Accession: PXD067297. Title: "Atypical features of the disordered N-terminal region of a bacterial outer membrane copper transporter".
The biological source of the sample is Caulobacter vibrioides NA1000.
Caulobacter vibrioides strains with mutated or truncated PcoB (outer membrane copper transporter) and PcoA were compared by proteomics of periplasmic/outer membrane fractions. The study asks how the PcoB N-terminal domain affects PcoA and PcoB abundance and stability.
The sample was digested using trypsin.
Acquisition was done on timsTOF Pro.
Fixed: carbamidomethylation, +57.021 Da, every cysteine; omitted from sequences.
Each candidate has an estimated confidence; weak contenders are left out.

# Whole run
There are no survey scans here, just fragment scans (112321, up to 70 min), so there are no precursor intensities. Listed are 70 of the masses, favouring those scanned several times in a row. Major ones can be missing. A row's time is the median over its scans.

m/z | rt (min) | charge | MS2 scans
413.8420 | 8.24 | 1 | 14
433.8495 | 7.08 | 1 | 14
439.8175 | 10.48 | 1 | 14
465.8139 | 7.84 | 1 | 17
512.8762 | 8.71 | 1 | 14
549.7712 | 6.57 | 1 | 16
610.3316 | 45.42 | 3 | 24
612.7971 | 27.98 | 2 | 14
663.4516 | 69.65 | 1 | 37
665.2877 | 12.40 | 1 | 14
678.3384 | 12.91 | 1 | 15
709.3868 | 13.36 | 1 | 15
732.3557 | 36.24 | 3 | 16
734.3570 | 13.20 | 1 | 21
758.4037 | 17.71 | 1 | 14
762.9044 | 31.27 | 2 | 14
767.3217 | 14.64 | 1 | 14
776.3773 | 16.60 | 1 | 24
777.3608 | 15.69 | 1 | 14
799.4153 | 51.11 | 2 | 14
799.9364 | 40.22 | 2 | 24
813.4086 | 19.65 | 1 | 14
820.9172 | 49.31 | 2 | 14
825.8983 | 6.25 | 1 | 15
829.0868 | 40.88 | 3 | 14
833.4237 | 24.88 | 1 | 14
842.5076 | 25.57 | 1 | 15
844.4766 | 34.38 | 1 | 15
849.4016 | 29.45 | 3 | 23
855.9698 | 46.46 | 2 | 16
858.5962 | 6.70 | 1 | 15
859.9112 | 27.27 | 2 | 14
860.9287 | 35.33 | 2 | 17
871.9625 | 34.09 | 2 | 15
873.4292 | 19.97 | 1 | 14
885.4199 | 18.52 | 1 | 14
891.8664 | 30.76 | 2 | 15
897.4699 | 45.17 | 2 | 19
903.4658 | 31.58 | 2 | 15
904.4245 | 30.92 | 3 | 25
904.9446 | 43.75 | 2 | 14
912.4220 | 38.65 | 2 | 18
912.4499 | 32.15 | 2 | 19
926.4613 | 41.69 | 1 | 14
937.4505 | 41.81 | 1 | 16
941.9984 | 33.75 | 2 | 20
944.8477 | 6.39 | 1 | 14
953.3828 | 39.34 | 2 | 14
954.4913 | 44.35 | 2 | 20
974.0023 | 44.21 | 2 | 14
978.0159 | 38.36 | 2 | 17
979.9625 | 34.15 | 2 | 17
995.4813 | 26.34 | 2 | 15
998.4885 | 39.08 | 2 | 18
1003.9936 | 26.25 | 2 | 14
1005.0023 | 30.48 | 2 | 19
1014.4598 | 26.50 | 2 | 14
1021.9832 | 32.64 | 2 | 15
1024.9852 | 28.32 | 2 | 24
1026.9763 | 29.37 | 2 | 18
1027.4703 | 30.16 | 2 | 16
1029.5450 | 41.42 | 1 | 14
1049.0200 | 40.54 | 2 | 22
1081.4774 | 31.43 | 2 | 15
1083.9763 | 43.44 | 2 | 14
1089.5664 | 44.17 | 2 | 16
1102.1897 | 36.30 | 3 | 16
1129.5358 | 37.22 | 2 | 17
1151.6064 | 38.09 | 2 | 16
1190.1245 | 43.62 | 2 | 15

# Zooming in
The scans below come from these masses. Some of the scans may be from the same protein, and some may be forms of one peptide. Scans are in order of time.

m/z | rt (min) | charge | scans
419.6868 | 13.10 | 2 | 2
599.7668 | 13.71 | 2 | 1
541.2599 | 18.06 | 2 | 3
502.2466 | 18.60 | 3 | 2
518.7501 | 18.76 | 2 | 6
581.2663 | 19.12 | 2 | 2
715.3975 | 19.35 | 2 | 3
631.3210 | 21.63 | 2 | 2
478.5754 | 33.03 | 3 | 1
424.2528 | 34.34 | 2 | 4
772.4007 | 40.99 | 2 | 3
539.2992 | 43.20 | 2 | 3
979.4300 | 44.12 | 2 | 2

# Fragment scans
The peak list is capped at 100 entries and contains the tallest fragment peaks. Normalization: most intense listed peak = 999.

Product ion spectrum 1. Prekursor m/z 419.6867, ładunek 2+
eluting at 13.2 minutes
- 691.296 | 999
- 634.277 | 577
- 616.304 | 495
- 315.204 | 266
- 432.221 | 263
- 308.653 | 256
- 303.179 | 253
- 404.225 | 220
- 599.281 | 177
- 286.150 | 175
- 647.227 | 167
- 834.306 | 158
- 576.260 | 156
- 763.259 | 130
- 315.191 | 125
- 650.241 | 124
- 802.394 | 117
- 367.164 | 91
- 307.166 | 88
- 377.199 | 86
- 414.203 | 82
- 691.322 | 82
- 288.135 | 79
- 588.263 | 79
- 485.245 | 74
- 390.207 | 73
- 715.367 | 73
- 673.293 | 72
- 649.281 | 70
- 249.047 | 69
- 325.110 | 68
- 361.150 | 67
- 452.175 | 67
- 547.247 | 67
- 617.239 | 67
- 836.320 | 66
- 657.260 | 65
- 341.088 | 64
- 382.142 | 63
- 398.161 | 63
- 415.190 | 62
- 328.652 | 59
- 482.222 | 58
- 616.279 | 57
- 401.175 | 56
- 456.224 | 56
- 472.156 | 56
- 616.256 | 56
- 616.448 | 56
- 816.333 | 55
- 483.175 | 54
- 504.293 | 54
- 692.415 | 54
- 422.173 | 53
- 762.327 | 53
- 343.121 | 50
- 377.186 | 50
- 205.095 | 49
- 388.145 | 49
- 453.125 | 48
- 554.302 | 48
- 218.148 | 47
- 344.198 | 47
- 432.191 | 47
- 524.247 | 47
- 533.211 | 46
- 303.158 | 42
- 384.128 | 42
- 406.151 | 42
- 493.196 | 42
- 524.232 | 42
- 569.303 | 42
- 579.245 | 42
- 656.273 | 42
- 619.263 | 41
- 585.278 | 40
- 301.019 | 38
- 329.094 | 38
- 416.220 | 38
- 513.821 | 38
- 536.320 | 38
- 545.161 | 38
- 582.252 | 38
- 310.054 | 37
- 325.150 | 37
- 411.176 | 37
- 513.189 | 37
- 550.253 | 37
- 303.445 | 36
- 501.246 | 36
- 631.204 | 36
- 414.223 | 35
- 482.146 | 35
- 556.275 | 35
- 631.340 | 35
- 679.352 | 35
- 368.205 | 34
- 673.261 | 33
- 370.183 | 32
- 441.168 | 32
Peak identities: 303.18 (y2 +QR), 432.22 (y3 +E), 547.25 (y4 +D), 634.28 (y5 +S), 691.30 (y6 +G), 205.10 (b2 +FG), 286.15 (y2-17), 414.20 (y3-18), 415.19 (y3-17), 616.28 (y5-18), 673.29 (y6-18), 647.23 (b6-17), 411.18 (parent-17^2)
Assignment: FGSDEQR, probability 0.98

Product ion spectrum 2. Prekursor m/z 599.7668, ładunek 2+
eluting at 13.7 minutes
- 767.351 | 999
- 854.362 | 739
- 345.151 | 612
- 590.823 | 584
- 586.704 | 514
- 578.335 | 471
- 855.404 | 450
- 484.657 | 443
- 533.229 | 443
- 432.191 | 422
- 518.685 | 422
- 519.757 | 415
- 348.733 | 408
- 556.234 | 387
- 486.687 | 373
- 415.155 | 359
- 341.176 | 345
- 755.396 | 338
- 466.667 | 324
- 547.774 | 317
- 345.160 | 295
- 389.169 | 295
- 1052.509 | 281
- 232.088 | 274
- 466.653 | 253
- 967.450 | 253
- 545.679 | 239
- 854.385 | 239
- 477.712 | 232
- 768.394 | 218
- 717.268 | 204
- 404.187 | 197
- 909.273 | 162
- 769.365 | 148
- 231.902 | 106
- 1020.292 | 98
Peak identities: 404.19 (y3 +NDR), 533.23 (y4 +E), 767.35 (y6 +PH), 854.39 (y7 +S), 967.45 (y8 +L), 345.16 (b3 +ACL), 432.19 (b4 +S), 389.17 (b7-18^2)
Assignment: ACLSPHENDR, probability 0.98

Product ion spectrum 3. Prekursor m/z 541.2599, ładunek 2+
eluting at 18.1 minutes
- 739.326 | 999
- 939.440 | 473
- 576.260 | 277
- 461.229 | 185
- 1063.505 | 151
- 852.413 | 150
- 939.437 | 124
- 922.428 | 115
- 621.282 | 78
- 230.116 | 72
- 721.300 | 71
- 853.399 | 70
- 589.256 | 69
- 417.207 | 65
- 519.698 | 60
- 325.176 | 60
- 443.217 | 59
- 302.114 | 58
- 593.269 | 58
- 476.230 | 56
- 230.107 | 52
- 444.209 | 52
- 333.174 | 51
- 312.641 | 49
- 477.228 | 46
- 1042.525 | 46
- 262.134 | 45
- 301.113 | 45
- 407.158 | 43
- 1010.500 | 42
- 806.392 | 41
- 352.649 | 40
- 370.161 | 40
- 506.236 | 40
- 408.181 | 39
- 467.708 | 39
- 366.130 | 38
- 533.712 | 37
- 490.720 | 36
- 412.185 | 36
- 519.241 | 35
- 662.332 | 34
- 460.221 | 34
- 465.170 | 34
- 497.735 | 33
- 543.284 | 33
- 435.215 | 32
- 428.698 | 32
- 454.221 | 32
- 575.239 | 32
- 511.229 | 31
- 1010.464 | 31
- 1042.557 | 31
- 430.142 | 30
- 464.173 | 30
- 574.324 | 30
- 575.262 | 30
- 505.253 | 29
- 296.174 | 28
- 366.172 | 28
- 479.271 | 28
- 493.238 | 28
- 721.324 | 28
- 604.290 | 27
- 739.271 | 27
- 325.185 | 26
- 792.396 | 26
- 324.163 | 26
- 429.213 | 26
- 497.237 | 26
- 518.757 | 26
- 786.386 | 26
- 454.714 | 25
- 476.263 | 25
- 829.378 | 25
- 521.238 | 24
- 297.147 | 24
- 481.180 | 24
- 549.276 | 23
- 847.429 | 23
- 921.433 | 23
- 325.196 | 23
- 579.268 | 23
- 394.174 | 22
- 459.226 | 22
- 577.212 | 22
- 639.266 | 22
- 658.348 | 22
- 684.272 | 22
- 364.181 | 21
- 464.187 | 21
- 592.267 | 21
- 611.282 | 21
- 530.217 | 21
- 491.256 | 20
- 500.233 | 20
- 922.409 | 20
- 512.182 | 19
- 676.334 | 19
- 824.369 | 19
Peak identities: 333.17 (y3 +GKE), 461.23 (y4 +Q), 576.26 (y5 +D), 739.33 (y6 +Y), 370.16 (y6^2), 852.41 (y7 +L), 939.44 (y8 +S), 1010.46 (y9 +A), 230.12 (b3 +AAS), 621.28 (b6 +LYD), 443.22 (y4-18), 444.21 (y4-17), 721.32 (y6-18), 921.43 (y8-18), 922.41 (y8-17), 497.24 (y9-17^2), 325.19 (b4-18), 459.23 (b9-17^2), 301.11 (int. DQG), 464.17 (int. YDQG)
Assignment: AASLYDQGKE, probability 0.99

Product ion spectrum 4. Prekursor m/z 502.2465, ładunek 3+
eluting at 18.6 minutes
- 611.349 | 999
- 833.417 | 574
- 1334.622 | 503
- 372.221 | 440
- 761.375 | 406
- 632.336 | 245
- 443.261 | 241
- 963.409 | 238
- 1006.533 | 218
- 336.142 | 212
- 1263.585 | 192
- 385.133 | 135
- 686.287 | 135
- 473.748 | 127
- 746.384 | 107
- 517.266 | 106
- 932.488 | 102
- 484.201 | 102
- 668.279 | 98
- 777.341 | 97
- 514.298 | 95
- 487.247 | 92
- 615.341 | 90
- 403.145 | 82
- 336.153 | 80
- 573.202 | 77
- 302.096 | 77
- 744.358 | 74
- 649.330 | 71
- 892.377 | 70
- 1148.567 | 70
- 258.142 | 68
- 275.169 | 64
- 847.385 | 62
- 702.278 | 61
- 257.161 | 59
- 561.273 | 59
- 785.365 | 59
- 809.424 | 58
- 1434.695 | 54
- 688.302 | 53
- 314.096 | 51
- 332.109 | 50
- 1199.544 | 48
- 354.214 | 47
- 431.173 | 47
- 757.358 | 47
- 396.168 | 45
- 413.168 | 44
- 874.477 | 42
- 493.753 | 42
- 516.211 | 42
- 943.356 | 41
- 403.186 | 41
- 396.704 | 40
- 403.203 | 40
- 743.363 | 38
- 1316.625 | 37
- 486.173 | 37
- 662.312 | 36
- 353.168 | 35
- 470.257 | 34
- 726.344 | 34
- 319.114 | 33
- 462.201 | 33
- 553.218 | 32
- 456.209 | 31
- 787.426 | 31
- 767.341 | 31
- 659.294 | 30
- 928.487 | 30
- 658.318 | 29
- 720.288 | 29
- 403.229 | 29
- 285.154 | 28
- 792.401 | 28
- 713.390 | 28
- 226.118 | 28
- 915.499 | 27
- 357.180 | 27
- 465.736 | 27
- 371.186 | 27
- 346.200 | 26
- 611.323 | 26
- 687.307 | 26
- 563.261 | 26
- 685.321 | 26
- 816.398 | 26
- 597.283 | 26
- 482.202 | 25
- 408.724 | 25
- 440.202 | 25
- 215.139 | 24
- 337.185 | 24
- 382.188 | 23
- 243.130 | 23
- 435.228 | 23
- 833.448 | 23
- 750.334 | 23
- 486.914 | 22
Peak identities: 275.17 (y2 +QK), 372.22 (y3 +P), 487.25 (y4 +D), 615.34 (y5 +K), 746.38 (y6 +M), 833.42 (y7 +S), 932.49 (y8 +V), 517.27 (y9^2 +T), 1148.57 (y10 +D), 1263.59 (y11 +D), 1334.62 (y12 +A), 357.18 (b4), 257.16 (y2-18), 258.14 (y2-17), 354.21 (y3-18), 816.40 (y7-17), 1316.63 (y12-18), 659.29 (y12-17^2), 302.10 (int. ADD), 314.10 (int. DDT-18), 332.11 (int. DDT), 403.15 (int. ADDT), 431.17 (int. DDTV), 462.20 (int. SMKD)
Assignment: AVADDTVSMKDPQK, probability 0.99

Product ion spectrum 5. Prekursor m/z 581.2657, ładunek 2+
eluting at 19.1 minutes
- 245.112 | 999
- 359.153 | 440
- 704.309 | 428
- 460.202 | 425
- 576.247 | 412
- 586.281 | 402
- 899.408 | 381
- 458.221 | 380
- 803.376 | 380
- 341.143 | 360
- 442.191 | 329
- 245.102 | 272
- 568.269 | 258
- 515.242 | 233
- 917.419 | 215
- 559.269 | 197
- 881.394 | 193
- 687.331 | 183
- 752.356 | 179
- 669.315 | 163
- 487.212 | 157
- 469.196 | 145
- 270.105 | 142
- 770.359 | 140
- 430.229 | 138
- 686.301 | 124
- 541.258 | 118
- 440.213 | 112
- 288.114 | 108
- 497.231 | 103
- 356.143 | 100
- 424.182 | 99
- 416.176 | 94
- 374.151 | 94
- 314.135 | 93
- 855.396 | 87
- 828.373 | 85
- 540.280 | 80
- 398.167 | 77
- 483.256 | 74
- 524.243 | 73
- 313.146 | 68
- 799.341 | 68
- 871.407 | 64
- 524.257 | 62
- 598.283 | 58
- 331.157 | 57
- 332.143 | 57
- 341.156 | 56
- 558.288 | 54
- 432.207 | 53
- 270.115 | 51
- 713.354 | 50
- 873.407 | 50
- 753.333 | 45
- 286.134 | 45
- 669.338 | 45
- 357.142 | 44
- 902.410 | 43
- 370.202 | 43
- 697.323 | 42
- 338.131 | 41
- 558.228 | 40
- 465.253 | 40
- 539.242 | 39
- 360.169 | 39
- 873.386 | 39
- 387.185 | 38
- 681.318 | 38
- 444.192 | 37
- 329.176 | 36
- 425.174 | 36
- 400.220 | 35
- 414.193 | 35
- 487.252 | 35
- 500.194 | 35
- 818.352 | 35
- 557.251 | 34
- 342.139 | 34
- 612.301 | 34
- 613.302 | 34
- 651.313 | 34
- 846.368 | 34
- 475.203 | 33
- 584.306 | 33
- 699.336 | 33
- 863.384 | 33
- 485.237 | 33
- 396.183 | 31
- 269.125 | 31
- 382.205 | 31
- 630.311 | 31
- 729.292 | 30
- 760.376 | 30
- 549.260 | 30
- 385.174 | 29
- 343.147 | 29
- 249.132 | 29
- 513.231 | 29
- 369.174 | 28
Peak identities: 245.11 (y2 +PE), 374.15 (y3 +E), 475.20 (y4 +T), 576.25 (y5 +T), 704.31 (y7 +GA), 803.38 (y8 +V), 288.11 (b3 +ADT), 359.15 (b4 +A), 458.22 (b5 +V), 515.24 (b6 +G), 586.28 (b7 +A), 687.33 (b8 +T), 917.42 (b10 +TE), 356.14 (y3-18), 558.23 (y5-18), 686.30 (y7-18), 270.11 (b3-18), 341.14 (b4-18), 440.21 (b5-18), 497.23 (b6-18), 568.27 (b7-18), 669.32 (b8-18), 770.36 (b9-18), 899.41 (b10-18), 331.16 (a4), 430.23 (a5), 558.29 (a7), 314.14 (int. TTE-18), 332.14 (int. TTE), 387.19 (int. DTAV)
Assignment: ADTAVGATTEPE, probability 0.99

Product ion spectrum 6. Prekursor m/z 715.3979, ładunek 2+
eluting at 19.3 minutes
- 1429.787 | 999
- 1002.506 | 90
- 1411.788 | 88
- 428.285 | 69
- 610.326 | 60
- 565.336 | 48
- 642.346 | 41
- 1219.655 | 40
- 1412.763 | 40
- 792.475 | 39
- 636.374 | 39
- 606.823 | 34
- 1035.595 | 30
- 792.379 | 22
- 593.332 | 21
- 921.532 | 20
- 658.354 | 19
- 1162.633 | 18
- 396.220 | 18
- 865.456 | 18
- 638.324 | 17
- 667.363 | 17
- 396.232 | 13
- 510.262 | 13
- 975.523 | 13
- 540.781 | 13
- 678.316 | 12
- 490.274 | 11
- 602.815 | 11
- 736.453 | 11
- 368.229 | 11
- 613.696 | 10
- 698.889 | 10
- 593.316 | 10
Peak identities: 428.29 (y4), 565.34 (y5 +H), 636.37 (y6 +A), 368.23 (y7^2 +V), 792.48 (y8 +G), 1162.63 (y11 +QNQ), 1219.66 (y12 +G), 610.33 (y12^2), 396.22 (b4), 510.26 (b5 +N), 638.32 (b6 +Q), 865.46 (b9 +GVA), 1002.51 (b10 +H), 606.82 (b12^2 +PL), 642.35 (b13^2 +A), 658.35 (y13-17^2), 678.32 (b7-17), 1429.79 (parent)
Assignment: PIGQNQGVAHPLAK, probability 0.99

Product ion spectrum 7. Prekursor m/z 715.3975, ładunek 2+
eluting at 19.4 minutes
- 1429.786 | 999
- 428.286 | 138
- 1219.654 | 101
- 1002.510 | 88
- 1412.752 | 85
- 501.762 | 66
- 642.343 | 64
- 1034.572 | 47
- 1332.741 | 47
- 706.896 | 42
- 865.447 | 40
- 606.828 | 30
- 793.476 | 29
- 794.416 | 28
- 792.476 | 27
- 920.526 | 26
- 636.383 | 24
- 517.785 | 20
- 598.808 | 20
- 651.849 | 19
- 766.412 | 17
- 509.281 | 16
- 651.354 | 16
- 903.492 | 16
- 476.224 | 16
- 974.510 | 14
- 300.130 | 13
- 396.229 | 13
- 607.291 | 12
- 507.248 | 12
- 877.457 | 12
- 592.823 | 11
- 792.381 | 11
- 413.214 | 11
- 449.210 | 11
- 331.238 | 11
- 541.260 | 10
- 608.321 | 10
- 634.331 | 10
Same precursor as scan 6 and at about the same time. Recurring here: scan 6's b9, b10, b12^2, b13^2, y4, y6, y8 and y12.
Peak identities: 331.24 (y3 +LAK), 428.29 (y4 +P), 636.38 (y6 +AH), 792.48 (y8 +GV), 920.53 (y9 +Q), 1034.57 (y10 +N), 517.79 (y10^2), 1219.65 (y12 +GQ), 1332.74 (y13 +I), 396.23 (b4), 794.42 (b8), 865.45 (b9 +A), 1002.51 (b10 +H), 501.76 (b10^2), 606.83 (b12^2 +PL), 642.34 (b13^2 +A), 903.49 (y9-17), 509.28 (y10-17^2), 974.51 (a10), 706.90 (parent-17^2), 1429.79 (parent), 300.13 (int. GQN), 413.21 (int. IGQN)
Assignment: PIGQNQGVAHPLAK, probability 0.99

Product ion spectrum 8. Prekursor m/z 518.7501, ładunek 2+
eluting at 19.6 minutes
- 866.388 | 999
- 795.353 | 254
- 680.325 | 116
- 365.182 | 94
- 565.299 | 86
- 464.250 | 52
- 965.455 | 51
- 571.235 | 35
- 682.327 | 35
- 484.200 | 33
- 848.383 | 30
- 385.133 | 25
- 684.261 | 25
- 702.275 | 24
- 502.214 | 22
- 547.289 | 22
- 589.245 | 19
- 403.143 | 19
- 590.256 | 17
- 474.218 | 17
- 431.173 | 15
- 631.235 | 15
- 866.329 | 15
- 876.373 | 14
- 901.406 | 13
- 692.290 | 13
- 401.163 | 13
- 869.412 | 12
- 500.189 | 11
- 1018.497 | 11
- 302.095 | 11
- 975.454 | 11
Against scan 4, the neutral mass is about 468.23 Da lighter. Moved by the same mass: that scan's y7 to 365.18 (y3 here), y8 to 464.25 (y4 here), y10 to 680.33 (y6 here), y11 to 795.35 (y7 here), y12 to 866.39 (y8 here).
Peak identities: 365.18 (y3 +SMK), 464.25 (y4 +V), 565.30 (y5 +T), 680.33 (y6 +D), 795.35 (y7 +D), 866.39 (y8 +A), 965.46 (y9 +V), 547.29 (y5-18), 848.38 (y8-18), 302.10 (int. ADD), 401.16 (int. VADD), 403.14 (int. ADDT), 431.17 (int. DDTV)
Assignment: AVADDTVSMK, probability 0.99

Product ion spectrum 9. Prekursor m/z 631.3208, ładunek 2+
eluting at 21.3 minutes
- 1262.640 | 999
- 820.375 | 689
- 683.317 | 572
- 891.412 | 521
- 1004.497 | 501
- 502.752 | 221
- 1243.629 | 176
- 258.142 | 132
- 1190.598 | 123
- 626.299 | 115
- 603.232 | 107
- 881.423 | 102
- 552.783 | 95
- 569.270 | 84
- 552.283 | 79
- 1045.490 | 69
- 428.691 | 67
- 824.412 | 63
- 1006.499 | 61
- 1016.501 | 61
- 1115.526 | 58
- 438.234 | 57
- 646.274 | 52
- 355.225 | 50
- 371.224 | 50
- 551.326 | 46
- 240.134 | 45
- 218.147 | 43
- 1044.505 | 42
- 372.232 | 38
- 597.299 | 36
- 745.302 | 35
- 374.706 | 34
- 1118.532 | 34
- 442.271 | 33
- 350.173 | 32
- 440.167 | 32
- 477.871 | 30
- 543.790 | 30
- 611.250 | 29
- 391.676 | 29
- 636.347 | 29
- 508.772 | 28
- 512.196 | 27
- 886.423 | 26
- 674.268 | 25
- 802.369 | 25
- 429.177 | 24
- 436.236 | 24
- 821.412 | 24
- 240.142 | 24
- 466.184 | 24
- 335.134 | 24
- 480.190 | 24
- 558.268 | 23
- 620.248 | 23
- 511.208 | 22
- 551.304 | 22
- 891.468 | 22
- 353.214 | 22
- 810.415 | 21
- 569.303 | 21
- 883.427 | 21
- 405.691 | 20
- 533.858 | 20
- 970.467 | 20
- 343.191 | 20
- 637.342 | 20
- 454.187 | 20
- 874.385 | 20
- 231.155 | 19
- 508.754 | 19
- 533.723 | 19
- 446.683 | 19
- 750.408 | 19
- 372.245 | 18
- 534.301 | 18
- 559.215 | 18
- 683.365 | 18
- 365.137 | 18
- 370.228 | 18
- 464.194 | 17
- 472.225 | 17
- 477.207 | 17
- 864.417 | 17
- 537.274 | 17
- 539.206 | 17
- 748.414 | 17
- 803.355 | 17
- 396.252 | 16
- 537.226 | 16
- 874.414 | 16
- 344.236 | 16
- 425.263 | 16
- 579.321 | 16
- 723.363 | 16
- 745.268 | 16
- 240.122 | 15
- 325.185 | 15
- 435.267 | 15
Peak identities: 218.15 (y2 +AK), 438.23 (y4 +GY), 569.27 (y5 +M), 626.30 (y6 +G), 683.32 (y7 +G), 820.38 (y8 +H), 891.41 (y9 +A), 1004.50 (y10 +L), 502.75 (y10^2), 552.28 (y11^2 +V), 1190.60 (y12 +S), 258.14 (b3 +ASV), 371.22 (b4 +L), 442.27 (b5 +A), 579.32 (b6 +H), 636.35 (b7 +G), 824.41 (b9 +GM), 881.42 (b10 +G), 1044.51 (b11 +Y), 1115.53 (b12 +A), 558.27 (b12^2), 803.36 (y8-17), 874.39 (y9-17), 240.13 (b3-18), 353.21 (b4-18), 551.33 (a6), 1016.50 (a11), 552.78 (y11^2+i)
Assignment: ASVLAHGGMGYAK, probability 0.99

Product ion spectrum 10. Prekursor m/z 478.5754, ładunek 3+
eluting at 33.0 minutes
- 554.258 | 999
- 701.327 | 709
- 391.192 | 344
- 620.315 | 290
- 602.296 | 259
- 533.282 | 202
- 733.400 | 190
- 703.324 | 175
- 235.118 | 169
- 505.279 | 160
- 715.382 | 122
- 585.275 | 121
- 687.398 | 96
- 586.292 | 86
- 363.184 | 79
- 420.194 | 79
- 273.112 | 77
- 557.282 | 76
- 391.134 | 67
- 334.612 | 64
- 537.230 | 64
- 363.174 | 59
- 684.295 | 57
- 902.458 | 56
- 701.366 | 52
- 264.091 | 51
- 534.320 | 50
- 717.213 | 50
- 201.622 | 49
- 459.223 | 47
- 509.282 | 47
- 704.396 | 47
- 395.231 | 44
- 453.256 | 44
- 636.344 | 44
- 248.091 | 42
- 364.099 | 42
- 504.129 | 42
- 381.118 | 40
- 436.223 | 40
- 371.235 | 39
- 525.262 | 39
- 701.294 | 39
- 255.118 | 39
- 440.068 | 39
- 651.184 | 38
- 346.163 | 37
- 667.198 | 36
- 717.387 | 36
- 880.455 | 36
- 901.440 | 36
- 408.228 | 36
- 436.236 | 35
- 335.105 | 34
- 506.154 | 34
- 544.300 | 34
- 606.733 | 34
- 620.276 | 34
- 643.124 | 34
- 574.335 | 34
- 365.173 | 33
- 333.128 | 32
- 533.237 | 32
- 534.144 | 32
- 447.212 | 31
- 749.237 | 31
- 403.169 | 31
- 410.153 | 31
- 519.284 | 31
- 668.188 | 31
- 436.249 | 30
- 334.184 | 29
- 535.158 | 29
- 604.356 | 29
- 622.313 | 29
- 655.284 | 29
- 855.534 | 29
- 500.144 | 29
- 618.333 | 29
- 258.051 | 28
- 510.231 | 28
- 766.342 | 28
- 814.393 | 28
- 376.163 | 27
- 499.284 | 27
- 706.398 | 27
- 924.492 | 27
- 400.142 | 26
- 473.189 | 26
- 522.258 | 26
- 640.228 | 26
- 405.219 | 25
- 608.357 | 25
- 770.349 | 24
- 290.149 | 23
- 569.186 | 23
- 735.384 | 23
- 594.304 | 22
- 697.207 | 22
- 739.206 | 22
Peak identities: 290.15 (y2 +DR), 391.19 (y3 +T), 554.26 (y4 +Y), 701.33 (y5 +F), 901.44 (y7 +SL), 235.12 (b2 +PH), 363.17 (b3 +Q), 420.19 (b4 +G), 533.28 (b5 +L), 620.32 (b6 +S), 733.40 (b7 +L), 880.46 (b8 +F), 537.23 (y4-17), 684.30 (y5-17), 403.17 (b4-17), 602.30 (b6-18), 715.38 (b7-18)
Assignment: PHQGLSLFYTDR, probability 0.99

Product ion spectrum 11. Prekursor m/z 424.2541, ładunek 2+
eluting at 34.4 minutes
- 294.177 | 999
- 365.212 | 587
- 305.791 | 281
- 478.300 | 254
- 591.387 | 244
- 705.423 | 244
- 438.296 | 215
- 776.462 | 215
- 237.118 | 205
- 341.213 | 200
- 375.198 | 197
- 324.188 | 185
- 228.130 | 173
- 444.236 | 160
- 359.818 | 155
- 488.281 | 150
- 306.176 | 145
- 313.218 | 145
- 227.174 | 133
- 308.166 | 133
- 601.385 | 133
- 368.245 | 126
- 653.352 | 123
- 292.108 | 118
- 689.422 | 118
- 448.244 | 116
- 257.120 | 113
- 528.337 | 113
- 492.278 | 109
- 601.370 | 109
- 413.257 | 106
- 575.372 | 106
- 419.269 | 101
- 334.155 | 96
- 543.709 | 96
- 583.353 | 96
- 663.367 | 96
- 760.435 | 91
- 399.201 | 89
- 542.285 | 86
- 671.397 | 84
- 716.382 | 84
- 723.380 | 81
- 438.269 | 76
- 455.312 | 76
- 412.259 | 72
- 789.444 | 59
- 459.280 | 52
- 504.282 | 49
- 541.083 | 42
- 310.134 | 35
Peak identities: 294.18 (y2 +FK), 365.21 (y3 +A), 478.30 (y4 +L), 591.39 (y5 +L), 705.42 (y6 +N), 776.46 (y7 +A), 257.12 (b3 +AAN), 341.21 (int. NLL)
Assignment: AANLLAFK, probability 0.99

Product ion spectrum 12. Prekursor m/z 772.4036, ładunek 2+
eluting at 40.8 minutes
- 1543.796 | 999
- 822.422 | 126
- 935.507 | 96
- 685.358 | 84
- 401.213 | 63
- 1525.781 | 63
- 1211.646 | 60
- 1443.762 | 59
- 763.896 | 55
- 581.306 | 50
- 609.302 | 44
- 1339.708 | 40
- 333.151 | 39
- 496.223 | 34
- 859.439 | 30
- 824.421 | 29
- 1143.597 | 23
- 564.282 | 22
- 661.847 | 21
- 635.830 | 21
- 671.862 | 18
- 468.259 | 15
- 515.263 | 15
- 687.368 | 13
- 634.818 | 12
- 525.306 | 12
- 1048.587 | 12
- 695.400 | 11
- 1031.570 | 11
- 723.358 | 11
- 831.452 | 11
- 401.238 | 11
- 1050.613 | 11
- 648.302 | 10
Peak identities: 401.21 (y3 +PER), 515.26 (y4 +N), 685.36 (y6 +GL), 822.42 (y7 +H), 935.51 (y8 +L), 468.26 (y8^2), 1048.59 (y9 +L), 1211.65 (y10 +Y), 1339.71 (y11 +Q), 333.15 (b3 +GFQ), 496.22 (b4 +Y), 609.30 (b5 +L), 859.44 (b7 +LH), 1143.60 (b10 +GLN), 1031.57 (y9-17), 661.85 (y11-17^2), 581.31 (a5), 831.45 (a7), 763.90 (parent-17^2), 1543.80 (parent)
Assignment: GFQYLLHGLNPER, probability 0.99

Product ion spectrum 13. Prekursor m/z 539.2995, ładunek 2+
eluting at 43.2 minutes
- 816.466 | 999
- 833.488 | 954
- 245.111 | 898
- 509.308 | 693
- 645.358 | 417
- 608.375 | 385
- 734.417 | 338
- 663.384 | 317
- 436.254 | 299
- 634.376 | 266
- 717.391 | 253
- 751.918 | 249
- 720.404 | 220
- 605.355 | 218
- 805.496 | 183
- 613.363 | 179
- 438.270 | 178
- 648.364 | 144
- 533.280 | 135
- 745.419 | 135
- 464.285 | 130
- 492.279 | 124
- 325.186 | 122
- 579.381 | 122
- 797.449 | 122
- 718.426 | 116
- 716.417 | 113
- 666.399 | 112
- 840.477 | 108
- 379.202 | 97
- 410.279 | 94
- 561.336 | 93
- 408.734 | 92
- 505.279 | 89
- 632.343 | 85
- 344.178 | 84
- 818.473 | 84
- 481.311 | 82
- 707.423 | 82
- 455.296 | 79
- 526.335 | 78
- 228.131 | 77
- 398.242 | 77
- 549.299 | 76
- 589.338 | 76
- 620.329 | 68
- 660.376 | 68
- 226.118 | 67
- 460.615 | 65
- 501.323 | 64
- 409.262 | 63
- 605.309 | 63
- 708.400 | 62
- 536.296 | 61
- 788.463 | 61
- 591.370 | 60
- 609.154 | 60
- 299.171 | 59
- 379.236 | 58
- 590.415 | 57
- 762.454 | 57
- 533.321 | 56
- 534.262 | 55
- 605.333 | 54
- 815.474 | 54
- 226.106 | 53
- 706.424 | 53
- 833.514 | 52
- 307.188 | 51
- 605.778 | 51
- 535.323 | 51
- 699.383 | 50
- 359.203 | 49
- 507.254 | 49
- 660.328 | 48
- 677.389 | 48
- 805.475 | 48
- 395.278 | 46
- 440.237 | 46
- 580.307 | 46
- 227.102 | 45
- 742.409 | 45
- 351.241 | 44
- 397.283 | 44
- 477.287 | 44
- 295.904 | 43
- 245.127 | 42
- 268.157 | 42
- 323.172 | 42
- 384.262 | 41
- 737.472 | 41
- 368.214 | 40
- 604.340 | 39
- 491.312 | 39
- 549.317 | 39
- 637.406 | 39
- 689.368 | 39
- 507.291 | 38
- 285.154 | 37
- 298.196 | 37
Peak identities: 245.11 (y2 +PE), 344.18 (y3 +V), 226.12 (b3 +GPA), 323.17 (b4 +P), 436.25 (b5 +L), 663.38 (b7 +NL), 734.42 (b8 +A), 833.49 (b9 +V), 227.10 (y2-18), 533.28 (b6-17), 716.42 (b8-18), 717.39 (b8-17), 815.47 (b9-18), 816.47 (b9-17), 706.42 (a8), 805.50 (a9), 299.17 (int. NLA), 325.19 (int. PLN), 438.27 (int. PLNL), 509.31 (int. PLNLA), 608.38 (int. PLNLAV)
Assignment: GPAPLNLAVPE, probability 0.99

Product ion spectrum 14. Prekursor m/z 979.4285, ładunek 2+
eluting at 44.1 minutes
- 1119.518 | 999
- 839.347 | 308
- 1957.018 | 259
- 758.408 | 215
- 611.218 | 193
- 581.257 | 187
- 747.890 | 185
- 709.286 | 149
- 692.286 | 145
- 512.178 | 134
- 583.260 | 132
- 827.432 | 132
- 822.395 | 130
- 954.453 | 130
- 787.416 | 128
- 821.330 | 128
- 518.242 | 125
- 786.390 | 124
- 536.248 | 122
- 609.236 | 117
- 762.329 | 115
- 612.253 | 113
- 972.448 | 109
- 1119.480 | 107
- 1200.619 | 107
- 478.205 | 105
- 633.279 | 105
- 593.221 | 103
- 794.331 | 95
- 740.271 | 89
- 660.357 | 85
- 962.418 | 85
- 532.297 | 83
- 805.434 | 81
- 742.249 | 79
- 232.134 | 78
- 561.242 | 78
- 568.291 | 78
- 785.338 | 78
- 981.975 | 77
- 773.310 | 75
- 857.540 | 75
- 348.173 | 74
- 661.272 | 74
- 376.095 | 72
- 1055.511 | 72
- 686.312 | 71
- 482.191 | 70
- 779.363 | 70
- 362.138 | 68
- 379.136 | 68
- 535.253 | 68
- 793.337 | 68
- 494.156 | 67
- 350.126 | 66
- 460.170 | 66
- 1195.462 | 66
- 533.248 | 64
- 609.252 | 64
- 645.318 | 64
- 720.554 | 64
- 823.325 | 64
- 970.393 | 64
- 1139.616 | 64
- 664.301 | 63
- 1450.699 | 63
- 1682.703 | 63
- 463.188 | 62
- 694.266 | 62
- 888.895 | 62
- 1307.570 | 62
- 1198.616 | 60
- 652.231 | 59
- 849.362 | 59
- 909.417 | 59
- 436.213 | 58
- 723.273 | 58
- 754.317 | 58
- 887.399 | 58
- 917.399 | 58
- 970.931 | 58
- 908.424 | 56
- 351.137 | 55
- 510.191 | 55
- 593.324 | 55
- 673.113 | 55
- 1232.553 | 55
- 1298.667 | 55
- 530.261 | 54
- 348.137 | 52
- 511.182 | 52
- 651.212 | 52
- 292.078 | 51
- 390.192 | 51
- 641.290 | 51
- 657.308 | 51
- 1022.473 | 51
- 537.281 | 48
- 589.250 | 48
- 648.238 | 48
Peak identities: 348.17 (y3 +SLE), 536.25 (y5 +TS), 908.42 (y9), 1022.47 (y10 +N), 1119.52 (y11 +P), 292.08 (b2 +MC), 510.19 (b4 +FA), 609.25 (b5 +V), 839.35 (b7 +TE), 1307.57 (b12), 518.24 (y5-18), 633.28 (y6-18), 692.29 (b6-18), 821.33 (b7-18), 1119.48 (b10-18), 482.19 (a4), 581.26 (a5), 970.93 (parent-17^2)
Assignment: MCFAVTEPNSGLDTSSLE, probability 0.99

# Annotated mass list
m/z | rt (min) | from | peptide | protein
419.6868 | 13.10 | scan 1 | FGSDEQR | Acyl-CoA dehydrogenase (A0A0H3CC12)
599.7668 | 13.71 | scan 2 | ACLSPHENDR | Tetratricopeptide repeat family protein (A0A0H3CBU7)
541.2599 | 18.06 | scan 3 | AASLYDQGKE | Acyl-CoA dehydrogenase (A0A0H3CC12)
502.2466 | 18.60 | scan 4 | AVADDTVSMKDPQK | Ubiquinol-cytochrome c reductase iron-sulfur subunit (A0A0H3C5K1)
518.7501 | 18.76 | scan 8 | AVADDTVSMK | Ubiquinol-cytochrome c reductase iron-sulfur subunit (A0A0H3C5K1)
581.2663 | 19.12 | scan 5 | ADTAVGATTEPE | Ubiquinol-cytochrome c reductase iron-sulfur subunit (A0A0H3C5K1)
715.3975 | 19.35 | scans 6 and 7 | PIGQNQGVAHPLAK | Acyl-CoA dehydrogenase (A0A0H3CC12)
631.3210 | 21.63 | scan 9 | ASVLAHGGMGYAK | Acyl-CoA dehydrogenase (A0A0H3CC12)
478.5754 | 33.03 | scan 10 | PHQGLSLFYTDR | Acyl-CoA dehydrogenase (A0A0H3CC12)
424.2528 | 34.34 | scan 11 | AANLLAFK | Acyl-CoA dehydrogenase (A0A0H3CC12)
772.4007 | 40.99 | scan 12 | GFQYLLHGLNPER | Acyl-CoA dehydrogenase (A0A0H3CC12)
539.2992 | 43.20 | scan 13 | GPAPLNLAVPE | Ubiquinol-cytochrome c reductase iron-sulfur subunit (A0A0H3C5K1)
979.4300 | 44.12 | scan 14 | MCFAVTEPNSGLDTSSLE | Acyl-CoA dehydrogenase (A0A0H3CC12)

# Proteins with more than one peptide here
- Scans 1, 3, 6, 7, 9, 10, 11, 12 and 14: 8 peptides of Acyl-CoA dehydrogenase (CCNA_02413, A0A0H3CC12). These scans cover residues 103-109, 123-140, 183-194, 234-246, 277-290, 297-314 and 336-348 of its 387 residues.
- Scans 4, 5, 8 and 13: 4 peptides of Ubiquinol-cytochrome c reductase iron-sulfur subunit (CCNA_00505, A0A0H3C5K1). These scans cover residues 2-13, 94-107 and 161-171 of its 183 residues.